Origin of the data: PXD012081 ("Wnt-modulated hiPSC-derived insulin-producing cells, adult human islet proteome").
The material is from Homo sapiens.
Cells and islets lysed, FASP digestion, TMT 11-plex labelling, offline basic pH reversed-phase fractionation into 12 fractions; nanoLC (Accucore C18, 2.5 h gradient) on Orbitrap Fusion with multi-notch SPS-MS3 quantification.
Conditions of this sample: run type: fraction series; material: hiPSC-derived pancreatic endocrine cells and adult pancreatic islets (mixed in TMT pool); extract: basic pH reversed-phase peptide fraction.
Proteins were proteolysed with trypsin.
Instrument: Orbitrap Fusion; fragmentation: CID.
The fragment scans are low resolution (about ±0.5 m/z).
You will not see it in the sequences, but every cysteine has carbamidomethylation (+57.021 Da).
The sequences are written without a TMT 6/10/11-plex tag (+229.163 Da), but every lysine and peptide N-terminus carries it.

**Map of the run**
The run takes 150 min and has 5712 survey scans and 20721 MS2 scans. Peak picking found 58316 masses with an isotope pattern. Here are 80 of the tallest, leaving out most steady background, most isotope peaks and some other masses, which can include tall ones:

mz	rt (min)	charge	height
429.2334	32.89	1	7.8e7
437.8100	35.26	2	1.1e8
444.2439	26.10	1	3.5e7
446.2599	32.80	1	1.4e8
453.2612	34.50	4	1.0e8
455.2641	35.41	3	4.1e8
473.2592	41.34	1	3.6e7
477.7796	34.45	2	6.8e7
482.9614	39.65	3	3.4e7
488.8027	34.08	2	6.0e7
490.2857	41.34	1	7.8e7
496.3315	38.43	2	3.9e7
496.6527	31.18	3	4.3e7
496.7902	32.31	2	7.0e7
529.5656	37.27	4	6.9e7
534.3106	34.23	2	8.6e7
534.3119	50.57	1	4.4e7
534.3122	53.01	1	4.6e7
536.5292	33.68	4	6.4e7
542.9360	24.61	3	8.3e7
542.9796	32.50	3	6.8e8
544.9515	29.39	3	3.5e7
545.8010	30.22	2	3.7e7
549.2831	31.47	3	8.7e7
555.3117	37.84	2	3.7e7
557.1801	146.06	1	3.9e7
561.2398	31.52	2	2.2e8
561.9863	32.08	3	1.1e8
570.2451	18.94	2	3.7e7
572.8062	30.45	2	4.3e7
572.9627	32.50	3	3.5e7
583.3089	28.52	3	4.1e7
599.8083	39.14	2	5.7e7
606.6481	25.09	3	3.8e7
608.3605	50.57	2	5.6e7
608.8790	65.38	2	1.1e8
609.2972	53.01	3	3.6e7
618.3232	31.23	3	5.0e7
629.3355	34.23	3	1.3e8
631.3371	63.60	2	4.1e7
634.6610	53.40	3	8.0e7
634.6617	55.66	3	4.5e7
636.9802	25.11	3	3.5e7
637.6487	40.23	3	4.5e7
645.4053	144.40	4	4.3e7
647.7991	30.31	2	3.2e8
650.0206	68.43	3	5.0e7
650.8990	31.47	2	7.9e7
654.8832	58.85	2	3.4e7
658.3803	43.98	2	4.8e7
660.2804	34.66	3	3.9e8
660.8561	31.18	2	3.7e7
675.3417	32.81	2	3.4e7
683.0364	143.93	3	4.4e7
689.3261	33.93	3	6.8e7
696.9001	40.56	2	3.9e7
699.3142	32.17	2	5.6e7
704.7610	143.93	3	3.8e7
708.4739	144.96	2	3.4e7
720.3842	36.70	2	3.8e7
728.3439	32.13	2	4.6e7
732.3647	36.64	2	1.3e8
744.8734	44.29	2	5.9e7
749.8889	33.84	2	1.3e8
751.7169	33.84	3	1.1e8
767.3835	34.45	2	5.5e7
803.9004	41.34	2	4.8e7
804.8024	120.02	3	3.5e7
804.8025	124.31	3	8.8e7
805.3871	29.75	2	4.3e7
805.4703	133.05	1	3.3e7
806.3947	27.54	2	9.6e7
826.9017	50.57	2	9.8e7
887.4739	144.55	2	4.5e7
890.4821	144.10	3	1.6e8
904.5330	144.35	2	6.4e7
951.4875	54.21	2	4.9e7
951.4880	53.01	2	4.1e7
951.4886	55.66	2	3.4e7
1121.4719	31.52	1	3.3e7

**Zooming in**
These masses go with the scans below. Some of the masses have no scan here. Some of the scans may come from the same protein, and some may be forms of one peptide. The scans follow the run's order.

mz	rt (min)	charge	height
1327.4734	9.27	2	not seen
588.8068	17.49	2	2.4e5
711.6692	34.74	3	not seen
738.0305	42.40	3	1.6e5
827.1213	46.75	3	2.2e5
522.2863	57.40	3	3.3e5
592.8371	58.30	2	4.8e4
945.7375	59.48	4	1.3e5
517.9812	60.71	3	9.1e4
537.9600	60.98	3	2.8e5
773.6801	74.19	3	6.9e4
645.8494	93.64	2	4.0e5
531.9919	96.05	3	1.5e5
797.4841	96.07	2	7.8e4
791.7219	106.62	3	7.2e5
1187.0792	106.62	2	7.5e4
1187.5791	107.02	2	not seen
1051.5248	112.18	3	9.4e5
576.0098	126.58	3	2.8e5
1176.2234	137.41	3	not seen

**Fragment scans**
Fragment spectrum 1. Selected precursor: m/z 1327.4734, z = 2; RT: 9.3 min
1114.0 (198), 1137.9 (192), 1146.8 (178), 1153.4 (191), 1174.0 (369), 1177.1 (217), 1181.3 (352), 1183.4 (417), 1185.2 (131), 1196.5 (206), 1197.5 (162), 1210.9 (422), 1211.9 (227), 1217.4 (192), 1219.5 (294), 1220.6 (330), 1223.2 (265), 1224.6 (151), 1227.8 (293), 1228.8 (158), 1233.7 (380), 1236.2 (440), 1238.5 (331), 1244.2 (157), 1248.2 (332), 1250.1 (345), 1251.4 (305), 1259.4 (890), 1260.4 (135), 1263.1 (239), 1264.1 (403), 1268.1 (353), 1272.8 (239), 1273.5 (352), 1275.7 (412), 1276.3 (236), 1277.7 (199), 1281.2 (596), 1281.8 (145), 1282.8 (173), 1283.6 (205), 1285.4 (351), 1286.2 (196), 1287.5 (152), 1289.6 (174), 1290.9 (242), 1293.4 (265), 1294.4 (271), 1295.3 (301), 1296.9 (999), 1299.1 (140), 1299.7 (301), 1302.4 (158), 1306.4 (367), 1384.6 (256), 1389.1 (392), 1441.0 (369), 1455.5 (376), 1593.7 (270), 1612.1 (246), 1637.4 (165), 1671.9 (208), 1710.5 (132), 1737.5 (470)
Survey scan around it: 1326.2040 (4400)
Candidates: unassigned

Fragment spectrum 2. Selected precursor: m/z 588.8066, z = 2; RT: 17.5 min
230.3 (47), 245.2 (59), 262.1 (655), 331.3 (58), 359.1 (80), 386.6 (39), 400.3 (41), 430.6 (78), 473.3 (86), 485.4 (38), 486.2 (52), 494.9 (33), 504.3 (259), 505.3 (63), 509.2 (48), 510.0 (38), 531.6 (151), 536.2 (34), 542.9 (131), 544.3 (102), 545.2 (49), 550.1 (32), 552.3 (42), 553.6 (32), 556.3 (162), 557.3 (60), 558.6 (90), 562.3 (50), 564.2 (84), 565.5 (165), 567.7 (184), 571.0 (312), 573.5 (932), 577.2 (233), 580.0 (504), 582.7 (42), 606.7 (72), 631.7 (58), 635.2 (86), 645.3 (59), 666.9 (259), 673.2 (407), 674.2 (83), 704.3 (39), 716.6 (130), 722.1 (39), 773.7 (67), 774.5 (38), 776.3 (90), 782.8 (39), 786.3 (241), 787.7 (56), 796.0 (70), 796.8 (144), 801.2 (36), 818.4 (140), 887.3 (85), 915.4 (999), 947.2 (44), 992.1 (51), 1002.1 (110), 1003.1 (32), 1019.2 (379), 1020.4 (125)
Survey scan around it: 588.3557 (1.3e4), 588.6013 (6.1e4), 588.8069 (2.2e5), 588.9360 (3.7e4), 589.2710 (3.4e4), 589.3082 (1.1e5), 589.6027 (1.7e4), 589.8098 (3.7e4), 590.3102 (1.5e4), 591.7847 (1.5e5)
Candidates:
1) ENAELESR | secure
Fragment annotation: b6 = 915.4, y2 = 262.1, parent-H2O++ = 580.0, b4 = 673.2, y4 = 504.3, b5 = 786.3, y7 = 818.4, b3 = 544.3, b2 = 473.3, b4 M+1 = 674.2, b1 = 359.1, y4 M+1 = 505.3, a4 = 645.3, a1 = 331.3, y4-H2O = 486.2, b3 M+1 = 545.2, y6 = 704.3

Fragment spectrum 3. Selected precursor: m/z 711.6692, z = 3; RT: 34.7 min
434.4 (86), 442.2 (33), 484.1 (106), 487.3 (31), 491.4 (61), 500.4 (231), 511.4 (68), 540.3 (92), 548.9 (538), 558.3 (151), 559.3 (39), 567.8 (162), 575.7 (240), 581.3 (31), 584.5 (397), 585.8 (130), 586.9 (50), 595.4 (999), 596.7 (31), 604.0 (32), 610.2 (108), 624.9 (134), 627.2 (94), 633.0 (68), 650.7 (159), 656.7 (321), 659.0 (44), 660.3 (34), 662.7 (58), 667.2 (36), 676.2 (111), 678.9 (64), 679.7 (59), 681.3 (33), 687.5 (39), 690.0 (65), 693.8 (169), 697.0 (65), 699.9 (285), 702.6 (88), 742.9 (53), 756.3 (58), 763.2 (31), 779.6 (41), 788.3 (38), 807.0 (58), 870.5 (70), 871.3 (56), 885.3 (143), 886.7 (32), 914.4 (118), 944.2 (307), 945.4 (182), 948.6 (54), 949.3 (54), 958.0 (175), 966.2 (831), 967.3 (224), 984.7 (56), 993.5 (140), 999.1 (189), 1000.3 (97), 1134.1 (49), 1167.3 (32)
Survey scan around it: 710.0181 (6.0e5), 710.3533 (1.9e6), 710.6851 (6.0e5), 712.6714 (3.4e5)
Candidates:
1) AGEAPTENPAPPTQQSSAE with a sodium ion in place of a proton (+21.982 Da) (unlocalised) | uncertain
Fragment annotation: y9 = 966.2, b9++ = 548.9, b10++ = 584.5, y9 M+1 = 967.3, b4 = 558.3, b7 = 885.3, a5 = 627.2, b6 = 756.3, b4 M+1 = 559.3, b12++ = 681.3, b10 = 1167.3, b3 = 487.3

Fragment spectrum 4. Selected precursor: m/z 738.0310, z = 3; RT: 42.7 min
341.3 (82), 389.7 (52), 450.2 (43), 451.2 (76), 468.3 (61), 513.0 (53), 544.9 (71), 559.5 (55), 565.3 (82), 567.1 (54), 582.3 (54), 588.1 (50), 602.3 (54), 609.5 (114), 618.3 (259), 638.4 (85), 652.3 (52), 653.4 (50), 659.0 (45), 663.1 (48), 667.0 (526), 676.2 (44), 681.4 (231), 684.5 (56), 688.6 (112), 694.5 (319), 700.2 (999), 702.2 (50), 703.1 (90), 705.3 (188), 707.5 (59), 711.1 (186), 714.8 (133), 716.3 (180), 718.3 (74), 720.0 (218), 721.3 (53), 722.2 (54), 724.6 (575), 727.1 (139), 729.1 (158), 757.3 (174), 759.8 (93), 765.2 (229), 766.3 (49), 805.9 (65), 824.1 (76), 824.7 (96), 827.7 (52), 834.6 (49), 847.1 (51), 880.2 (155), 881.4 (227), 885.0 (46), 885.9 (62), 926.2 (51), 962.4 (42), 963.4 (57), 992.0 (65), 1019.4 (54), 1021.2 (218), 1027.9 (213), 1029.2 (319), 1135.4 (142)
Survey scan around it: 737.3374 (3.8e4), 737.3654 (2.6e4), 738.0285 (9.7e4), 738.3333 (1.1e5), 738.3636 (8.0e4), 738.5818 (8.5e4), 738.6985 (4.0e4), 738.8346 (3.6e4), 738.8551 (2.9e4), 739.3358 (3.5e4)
Candidates:
1) NEEKEEDDAENYRL | secure
Fragment annotation: b8++ = 724.6, b7++ = 667.0, b13+++ or y5 = 694.5, y10-H2O++ = 618.3, y6 = 765.2, b11++ = 881.4, y7 = 880.2, b6++ = 609.5, b10++ = 824.7, b9++ = 759.8, y4 = 565.3, y3 = 451.2, y11++ = 805.9, b3 = 602.3, y6 M+1 = 766.3, y5-H2O = 676.2

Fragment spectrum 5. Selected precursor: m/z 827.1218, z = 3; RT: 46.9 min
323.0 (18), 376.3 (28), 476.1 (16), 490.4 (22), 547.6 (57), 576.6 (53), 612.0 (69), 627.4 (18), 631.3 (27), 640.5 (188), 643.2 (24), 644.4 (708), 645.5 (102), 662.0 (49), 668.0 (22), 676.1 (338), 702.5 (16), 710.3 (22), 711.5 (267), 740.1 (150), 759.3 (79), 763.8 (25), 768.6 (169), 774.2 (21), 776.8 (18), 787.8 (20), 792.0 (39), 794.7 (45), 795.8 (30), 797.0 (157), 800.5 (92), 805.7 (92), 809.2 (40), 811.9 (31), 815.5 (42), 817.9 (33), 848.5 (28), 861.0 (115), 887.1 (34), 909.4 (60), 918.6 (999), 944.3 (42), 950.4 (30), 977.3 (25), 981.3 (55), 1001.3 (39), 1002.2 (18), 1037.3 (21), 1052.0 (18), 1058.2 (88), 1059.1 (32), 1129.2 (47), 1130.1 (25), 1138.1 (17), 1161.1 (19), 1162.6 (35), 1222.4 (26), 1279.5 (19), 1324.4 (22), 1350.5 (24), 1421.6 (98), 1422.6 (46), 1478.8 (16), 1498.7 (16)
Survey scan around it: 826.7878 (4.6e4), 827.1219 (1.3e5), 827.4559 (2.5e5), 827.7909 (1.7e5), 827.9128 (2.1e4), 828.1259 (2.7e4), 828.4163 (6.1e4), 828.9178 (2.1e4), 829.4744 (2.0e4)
Candidates:
1) KSYLSGGAGAAGGGGADPGNK | secure
Fragment annotation: b17++ = 918.6, y4 = 644.4, b10++ = 676.1, b11++ = 711.5, b9++ = 640.5, b13++ = 768.6, b14++ = 797.0, b12++ = 740.1, b16++ = 861.0, y4 M+1 = 645.5, b11 = 1421.6, y10 = 1058.2, b17-H2O++ = 909.4, y11 = 1129.2, b11 M+1 = 1422.6, y8 = 944.3, a3 = 809.2, y9 = 1001.3, y10 M+1 = 1059.1, b4 = 950.4, b8 = 1222.4, y11 M+1 = 1130.1, b10 = 1350.5, b5 = 1037.3, b9 = 1279.5, y9 M+1 = 1002.2, b12 = 1478.8

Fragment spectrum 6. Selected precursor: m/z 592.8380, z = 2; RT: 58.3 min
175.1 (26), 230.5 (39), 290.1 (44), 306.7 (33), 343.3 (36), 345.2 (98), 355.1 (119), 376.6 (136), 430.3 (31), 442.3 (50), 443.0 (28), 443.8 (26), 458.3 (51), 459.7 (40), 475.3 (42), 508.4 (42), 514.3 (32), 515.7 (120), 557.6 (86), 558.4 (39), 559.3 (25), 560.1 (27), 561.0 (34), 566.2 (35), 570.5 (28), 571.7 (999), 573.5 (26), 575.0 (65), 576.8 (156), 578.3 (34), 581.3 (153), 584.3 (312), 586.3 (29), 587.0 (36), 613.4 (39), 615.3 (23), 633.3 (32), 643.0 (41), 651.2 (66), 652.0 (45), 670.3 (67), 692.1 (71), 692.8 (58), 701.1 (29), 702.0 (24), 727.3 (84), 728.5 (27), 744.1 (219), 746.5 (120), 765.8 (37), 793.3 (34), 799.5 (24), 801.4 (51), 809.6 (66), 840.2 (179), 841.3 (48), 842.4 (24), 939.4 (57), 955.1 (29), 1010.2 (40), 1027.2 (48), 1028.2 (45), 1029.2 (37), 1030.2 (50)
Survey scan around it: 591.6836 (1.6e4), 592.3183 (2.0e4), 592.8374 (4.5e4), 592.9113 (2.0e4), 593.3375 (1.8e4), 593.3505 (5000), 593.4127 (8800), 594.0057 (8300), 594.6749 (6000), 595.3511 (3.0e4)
Candidates:
1) DLGPPMVAR | secure
Fragment annotation: y8 or b6 = 840.2, y3 or b1 = 345.2, y7 = 727.3, y6 = 670.3, b7 = 939.4, b2 = 458.3, a2 = 430.3, y7 M+1 = 728.5, y1 = 175.1

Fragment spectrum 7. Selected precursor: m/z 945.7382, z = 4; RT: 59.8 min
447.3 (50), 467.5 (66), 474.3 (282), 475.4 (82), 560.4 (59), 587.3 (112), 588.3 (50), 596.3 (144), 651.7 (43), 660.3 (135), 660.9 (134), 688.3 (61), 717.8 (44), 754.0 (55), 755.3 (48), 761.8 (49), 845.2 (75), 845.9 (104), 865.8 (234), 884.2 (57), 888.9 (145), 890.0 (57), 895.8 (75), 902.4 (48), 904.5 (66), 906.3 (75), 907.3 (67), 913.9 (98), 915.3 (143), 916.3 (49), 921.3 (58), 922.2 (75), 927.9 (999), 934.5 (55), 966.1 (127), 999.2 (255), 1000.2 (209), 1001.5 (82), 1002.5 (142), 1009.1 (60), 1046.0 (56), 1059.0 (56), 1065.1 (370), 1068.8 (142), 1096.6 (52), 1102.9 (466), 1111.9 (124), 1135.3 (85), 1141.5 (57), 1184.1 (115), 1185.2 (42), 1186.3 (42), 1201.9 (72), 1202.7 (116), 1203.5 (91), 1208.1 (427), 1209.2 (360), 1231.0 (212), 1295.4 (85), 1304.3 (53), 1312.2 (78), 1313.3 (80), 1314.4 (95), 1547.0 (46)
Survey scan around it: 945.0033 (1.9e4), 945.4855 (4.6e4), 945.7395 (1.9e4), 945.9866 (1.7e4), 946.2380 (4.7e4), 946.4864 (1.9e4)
Candidates:
1) EDLPAEN(deam)GETKTEESPASDEAGEKEAK via the M+1 peak | favoured
2) EDLPAENGETKTEESPASDEAGEKEAK via the M+2 peak | outside chance
Either deamidation, or the instrument picked a heavier isotope.
Fragment annotation (first sequence): y20+++ = 927.9, y25+++ = 1102.9, y24+++ = 1065.1, b2 = 474.3, y18+++ = 865.8, b19++ = 1231.0, y13++ = 888.9, y7++ = 596.3, y16++ or b24+++ = 1068.8, y8++ = 660.3, y21+++ = 966.1, b25+++ = 1111.9, b3 = 587.3, y12++ = 845.9, b20++ = 1295.4, b2 M+1 = 475.4, y4++ = 467.5, y6++ = 560.4, y2 = 447.3, b3 M+1 = 588.3, b5 = 755.3

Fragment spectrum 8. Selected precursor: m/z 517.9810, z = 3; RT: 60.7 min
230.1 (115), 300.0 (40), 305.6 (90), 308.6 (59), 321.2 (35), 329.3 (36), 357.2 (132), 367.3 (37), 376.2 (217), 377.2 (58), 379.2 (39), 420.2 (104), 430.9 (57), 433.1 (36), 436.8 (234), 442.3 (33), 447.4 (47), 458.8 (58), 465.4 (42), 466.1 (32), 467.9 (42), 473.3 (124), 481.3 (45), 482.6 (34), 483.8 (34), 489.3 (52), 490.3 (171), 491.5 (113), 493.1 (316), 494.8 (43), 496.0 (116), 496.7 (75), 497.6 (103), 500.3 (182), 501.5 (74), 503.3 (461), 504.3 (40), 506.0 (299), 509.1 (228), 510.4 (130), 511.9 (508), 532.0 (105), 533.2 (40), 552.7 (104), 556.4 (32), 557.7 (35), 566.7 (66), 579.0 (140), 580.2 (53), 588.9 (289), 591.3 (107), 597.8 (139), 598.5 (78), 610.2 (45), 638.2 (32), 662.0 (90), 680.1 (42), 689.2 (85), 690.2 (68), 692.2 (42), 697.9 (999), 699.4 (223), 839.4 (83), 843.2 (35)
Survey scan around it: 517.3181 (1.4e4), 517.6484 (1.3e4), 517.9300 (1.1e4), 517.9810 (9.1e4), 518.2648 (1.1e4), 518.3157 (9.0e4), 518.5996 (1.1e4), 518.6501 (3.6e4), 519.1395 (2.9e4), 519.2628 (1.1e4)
Candidates:
1) VIRDFTTNK | secure
Fragment annotation: parent-H2O+++ = 511.9, b8++ = 588.9, y1 = 376.2, y2 = 490.3, b4++ = 357.2, y2-NH3 = 473.3, y3 = 591.3, b7++ = 532.0, y5++ = 420.2, y5 = 839.4, b3 = 598.5, y1 M+1 = 377.2, b5++ = 430.9, b6++ = 481.3, b1 = 329.3, b2 = 442.3

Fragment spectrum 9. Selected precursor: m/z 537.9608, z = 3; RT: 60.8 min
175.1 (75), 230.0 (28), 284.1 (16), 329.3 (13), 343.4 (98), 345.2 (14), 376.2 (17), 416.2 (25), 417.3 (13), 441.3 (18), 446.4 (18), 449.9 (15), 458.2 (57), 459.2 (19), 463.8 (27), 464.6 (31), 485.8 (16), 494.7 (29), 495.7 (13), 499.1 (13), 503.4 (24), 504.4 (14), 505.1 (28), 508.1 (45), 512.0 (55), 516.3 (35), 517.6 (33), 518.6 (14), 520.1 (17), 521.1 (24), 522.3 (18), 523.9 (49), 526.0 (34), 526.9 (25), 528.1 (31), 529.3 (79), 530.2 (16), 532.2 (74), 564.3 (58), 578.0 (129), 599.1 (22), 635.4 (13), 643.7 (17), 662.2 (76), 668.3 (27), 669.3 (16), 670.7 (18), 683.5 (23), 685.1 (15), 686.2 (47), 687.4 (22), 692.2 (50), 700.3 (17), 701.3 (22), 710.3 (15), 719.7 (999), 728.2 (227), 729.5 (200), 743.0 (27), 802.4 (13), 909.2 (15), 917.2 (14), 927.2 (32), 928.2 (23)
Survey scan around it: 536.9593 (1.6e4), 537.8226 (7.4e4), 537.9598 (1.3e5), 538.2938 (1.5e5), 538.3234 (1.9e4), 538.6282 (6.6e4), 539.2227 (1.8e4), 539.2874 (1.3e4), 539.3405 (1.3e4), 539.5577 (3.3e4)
Candidates:
1) WLRPSGPMPADR | secure
Fragment annotation: b11++ = 719.7, b8++ = 578.0, b3++ or y6++ = 343.4, b2 = 529.3, y1 = 175.1, y4 = 458.2, y6 = 686.2, b6++ = 463.8, b1 = 416.2, y6 M+1 = 687.4, y4 M+1 = 459.2, b2 M+1 = 530.2

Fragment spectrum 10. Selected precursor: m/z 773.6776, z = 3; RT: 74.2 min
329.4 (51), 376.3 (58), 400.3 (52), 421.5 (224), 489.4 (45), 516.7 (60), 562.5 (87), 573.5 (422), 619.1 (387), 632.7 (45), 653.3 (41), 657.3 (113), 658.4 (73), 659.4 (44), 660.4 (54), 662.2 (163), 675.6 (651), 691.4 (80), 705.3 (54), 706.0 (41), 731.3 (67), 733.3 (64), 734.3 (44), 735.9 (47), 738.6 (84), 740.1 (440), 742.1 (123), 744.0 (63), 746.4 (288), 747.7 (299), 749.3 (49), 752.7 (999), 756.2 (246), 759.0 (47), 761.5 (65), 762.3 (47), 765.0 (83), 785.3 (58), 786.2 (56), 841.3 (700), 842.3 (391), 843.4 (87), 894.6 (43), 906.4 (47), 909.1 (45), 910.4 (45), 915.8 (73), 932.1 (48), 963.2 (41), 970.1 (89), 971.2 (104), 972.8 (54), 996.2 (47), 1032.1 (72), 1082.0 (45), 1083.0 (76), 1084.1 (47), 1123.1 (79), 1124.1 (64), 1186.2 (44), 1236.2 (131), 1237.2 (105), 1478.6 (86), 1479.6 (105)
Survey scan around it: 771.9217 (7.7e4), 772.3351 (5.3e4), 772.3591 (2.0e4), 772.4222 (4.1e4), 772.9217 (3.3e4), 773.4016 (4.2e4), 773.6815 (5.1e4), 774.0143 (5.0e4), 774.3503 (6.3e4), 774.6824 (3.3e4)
Candidates:
1) CEDVDDCILEPSPCPQR | secure
Fragment annotation: y7 = 841.3, b9++ = 675.6, b10++ = 740.1, y7 M+1 = 842.3, b8++ = 619.1, y7++ = 421.5, b8 = 1236.2, y5 = 657.3, b8 M+1 = 1237.2, y8 = 970.1, b10 = 1478.6, b7 = 1123.1, b4 = 733.3, b7 M+1 = 1124.1, y3 = 400.3, b6 = 963.2

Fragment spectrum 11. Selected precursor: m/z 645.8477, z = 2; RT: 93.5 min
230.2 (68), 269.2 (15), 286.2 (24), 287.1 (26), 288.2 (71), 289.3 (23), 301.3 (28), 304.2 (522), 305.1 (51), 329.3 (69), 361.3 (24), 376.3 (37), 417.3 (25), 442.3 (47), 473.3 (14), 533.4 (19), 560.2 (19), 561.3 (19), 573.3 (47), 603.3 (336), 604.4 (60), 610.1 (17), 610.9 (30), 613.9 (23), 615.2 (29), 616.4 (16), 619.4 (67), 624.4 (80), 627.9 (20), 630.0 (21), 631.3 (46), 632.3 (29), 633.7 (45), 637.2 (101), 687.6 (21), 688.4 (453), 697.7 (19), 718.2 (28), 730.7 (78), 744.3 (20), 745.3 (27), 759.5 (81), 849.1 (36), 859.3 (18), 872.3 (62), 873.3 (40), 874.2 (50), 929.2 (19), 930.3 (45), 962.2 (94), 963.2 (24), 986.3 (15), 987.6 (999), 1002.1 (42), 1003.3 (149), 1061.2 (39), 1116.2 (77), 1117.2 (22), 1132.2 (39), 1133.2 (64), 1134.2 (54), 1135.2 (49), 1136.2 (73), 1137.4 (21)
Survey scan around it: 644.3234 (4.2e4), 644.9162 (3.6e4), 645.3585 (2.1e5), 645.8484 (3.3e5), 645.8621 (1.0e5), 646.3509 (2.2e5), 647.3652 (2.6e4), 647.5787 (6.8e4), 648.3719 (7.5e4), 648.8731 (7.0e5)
Candidates:
1) VIMDALDER | secure
Fragment annotation: b7 = 987.6, y2 = 304.2, b4 = 688.4, y5 = 603.3, parent-H2O++ = 637.2, b5 = 759.5, b1 = 329.3, y5 M+1 = 604.4, b3 = 573.3, b2 = 442.3, a1 = 301.3, y2-NH3 = 287.1, y2-H2O = 286.2

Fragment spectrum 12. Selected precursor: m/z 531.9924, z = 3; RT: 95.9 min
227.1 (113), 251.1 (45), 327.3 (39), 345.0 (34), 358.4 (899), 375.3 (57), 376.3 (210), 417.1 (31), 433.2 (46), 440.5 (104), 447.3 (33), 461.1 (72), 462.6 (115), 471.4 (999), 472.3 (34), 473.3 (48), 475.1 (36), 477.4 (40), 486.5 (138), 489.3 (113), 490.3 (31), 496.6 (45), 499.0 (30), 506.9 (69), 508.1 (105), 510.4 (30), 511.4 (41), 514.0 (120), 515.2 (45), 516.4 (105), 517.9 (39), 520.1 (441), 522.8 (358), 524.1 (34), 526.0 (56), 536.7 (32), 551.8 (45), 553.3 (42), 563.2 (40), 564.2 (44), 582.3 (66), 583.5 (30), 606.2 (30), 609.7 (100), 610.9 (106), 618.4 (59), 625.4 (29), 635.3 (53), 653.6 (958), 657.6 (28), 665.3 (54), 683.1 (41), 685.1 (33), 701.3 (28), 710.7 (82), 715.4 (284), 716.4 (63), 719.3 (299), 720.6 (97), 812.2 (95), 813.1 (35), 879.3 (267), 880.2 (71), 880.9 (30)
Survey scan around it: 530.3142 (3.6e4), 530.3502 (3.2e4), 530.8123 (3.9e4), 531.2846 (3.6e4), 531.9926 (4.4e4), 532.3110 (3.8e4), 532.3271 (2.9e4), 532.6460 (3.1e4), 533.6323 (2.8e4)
Candidates:
1) APIAAPEPELK | secure
Fragment annotation: y6++ or y2-H2O = 471.4, b5 = 653.6, y4++ or y1-H2O = 358.4, y4 = 715.4, b7 = 879.3, y1 = 376.3, y2 = 489.3, b7++ = 440.5, b10++ = 609.7, b7 M+1 = 880.2, y7++ = 506.9, b4 = 582.3, y4 M+1 = 716.4, y3 = 618.4, b3 = 511.4, y2 M+1 = 490.3

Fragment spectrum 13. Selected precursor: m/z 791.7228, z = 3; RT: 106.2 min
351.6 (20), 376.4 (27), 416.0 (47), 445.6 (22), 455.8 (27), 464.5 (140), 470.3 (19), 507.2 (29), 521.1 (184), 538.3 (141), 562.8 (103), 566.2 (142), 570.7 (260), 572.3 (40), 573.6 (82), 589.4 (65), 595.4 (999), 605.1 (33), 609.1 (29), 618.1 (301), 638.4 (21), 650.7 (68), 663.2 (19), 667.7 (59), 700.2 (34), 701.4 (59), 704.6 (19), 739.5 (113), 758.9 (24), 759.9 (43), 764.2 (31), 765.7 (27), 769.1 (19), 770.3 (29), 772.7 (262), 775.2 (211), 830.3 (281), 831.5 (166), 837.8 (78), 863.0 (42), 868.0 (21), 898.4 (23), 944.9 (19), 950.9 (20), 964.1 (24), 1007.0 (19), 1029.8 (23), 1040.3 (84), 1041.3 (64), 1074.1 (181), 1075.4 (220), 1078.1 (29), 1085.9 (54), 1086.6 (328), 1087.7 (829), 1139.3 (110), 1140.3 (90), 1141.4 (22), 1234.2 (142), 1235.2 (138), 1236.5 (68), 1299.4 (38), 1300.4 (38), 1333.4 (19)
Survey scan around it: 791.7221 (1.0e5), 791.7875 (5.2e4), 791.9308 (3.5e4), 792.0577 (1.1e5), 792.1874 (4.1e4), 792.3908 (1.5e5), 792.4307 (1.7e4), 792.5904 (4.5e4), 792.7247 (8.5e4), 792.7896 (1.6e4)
Candidates:
1) SQQQEPLVCPNYQSYFR | secure
Fragment annotation: y9++ = 618.1, b5 = 830.3, y12++ = 772.7, b8++ = 570.7, y8 = 1074.1, y9 = 1234.2, y9 M+1 = 1235.2, b8 = 1139.3, b8 M+1 = 1140.3, b7 = 1040.3, b7 M+1 = 1041.3, y6 = 863.0, b9 M+1 = 1300.4, b9 = 1299.4, y5 = 700.2, y10 = 1333.4

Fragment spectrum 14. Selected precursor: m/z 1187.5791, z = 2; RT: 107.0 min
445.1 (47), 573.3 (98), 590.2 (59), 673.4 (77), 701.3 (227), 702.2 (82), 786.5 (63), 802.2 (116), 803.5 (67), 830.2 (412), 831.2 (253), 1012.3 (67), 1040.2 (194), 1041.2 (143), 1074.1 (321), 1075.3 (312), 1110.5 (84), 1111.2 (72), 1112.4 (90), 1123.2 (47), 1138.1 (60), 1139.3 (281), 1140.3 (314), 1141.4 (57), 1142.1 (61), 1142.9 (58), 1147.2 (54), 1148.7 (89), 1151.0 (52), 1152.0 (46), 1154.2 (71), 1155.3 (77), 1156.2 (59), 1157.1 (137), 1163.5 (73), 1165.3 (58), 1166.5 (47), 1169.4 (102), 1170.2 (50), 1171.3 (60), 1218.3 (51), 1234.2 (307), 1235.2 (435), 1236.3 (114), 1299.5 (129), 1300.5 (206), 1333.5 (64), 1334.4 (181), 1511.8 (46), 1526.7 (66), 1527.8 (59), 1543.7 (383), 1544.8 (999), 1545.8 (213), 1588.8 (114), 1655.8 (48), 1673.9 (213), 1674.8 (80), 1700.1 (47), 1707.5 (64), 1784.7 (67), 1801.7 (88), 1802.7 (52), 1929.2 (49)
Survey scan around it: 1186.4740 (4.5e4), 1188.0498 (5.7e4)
Against scan 13, the neutral mass is about 1.00 Da heavier. Shared peaks include that scan's b5, b7, b8 and b9.
Candidates:
1) SQQQEPLVCPN(deam)YQSYFR | favoured
2) SQQQEPLVCPNYQSYFR via the M+1 peak | outside chance
Either deamidation, or the instrument picked a heavier isotope.
Fragment annotation (first sequence): y12 = 1544.8, y9 = 1235.2, b5 = 830.2, b8 = 1139.3, b5 M+1 = 831.2, b4 = 701.3, y12 M+1 = 1545.8, y13 = 1673.9, b7 = 1040.2, y10 = 1334.4, b7 M+1 = 1041.2, b9 = 1299.5, a5 = 802.2, y9 M+1 = 1236.3, b3 = 573.3, y14 = 1801.7, b4 M+1 = 702.2, y13 M+1 = 1674.8, a7 = 1012.3, y12-H2O = 1526.7, y12-H2O M+1 = 1527.8, y9-NH3 = 1218.3, y13-H2O = 1655.8, b2 = 445.1, b11 = 1511.8

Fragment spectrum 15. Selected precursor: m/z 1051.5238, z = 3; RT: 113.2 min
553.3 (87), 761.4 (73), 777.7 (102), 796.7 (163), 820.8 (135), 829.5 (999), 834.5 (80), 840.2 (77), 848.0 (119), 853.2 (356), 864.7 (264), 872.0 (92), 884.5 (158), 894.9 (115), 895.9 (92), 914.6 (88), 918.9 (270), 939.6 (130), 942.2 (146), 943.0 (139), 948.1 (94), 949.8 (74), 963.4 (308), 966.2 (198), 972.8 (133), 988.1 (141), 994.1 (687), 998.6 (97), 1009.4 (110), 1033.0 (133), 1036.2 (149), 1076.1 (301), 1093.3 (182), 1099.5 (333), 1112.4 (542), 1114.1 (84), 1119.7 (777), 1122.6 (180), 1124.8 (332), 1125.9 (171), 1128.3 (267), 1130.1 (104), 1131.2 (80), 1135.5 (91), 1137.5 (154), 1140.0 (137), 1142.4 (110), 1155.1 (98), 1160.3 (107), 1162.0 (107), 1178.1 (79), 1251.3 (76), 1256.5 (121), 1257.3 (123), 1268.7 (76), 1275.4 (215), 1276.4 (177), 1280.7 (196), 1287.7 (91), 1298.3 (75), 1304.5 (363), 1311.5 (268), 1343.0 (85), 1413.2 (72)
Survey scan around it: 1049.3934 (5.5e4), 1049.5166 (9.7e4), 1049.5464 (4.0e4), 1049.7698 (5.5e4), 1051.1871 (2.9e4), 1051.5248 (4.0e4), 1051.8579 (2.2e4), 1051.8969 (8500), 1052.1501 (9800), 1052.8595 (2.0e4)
Candidates: no reliable match

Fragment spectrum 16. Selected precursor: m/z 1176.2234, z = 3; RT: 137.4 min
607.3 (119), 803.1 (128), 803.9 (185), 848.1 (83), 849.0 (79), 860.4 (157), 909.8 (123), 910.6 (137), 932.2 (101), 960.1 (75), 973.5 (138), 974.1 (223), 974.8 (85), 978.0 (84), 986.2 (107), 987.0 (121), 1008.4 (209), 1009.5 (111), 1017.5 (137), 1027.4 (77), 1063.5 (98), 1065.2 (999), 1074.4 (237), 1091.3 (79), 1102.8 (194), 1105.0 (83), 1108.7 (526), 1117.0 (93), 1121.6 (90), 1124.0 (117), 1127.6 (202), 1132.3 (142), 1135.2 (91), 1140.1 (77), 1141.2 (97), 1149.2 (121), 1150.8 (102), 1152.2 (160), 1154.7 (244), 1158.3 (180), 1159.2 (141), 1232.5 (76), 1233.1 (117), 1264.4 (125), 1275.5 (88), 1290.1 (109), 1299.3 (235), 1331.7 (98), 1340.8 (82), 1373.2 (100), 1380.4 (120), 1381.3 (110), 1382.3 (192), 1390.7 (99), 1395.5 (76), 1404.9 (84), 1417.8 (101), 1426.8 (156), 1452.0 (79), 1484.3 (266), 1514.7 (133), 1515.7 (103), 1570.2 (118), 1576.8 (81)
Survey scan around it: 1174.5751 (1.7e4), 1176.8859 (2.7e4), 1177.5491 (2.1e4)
Candidates:
1) DLFLEHAHNLADNVQSISTENTTADGDNAGQ | probable
Fragment annotation: b17-H2O++ = 1065.2, b29+++ or b18-H2O++ = 1108.7, b17++ = 1074.4, b15++ = 974.1, b13++ or b21+++ = 860.4, b16++ = 1017.5, y14 = 1380.4, b27++ = 1570.2, b20++ = 1233.1, y14 M+1 = 1381.3, b23++ = 1390.7, y11 = 1063.5, y13-H2O = 1275.5

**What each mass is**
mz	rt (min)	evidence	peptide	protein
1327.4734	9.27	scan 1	unassigned	-
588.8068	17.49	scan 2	ENAELESR	-
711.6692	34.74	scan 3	AGEAPTENPAPPTQQSSAE plus a sodium ion in place of a proton (+21.982 Da), site not determined (only a guess)	YBX3, if the peptide is right
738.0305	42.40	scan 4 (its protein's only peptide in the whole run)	NEEKEEDDAENYRL	TFB1M (rests on one peptide)
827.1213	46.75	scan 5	KSYLSGGAGAAGGGGADPGNK	YY1
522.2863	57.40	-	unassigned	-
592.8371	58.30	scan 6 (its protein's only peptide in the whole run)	DLGPPMVAR	DDR1 (rests on one peptide)
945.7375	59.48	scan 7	EDLPAEN(deam)GETKTEESPASDEAGEKEAK via the M+1 peak (uncertain)	HMGN1
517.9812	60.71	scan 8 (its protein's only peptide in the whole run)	VIRDFTTNK	ELAVL3 (rests on one peptide)
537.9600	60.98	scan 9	WLRPSGPMPADR	L1CAM
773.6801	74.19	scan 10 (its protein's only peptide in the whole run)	CEDVDDCILEPSPCPQR	THBD (rests on one peptide)
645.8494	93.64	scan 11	VIMDALDER	TRIM29
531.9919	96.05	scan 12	APIAAPEPELK	EPB41
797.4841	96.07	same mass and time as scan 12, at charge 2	APIAAPEPELK	EPB41
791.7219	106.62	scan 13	SQQQEPLVCPNYQSYFR	-
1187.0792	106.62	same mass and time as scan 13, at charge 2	SQQQEPLVCPNYQSYFR	-
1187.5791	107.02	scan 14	SQQQEPLVCPN(deam)YQSYFR (uncertain)	-
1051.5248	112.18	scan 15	unassigned	-
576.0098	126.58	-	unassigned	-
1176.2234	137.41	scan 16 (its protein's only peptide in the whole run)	DLFLEHAHNLADNVQSISTENTTADGDNAGQ	CEBPG (rests on one peptide)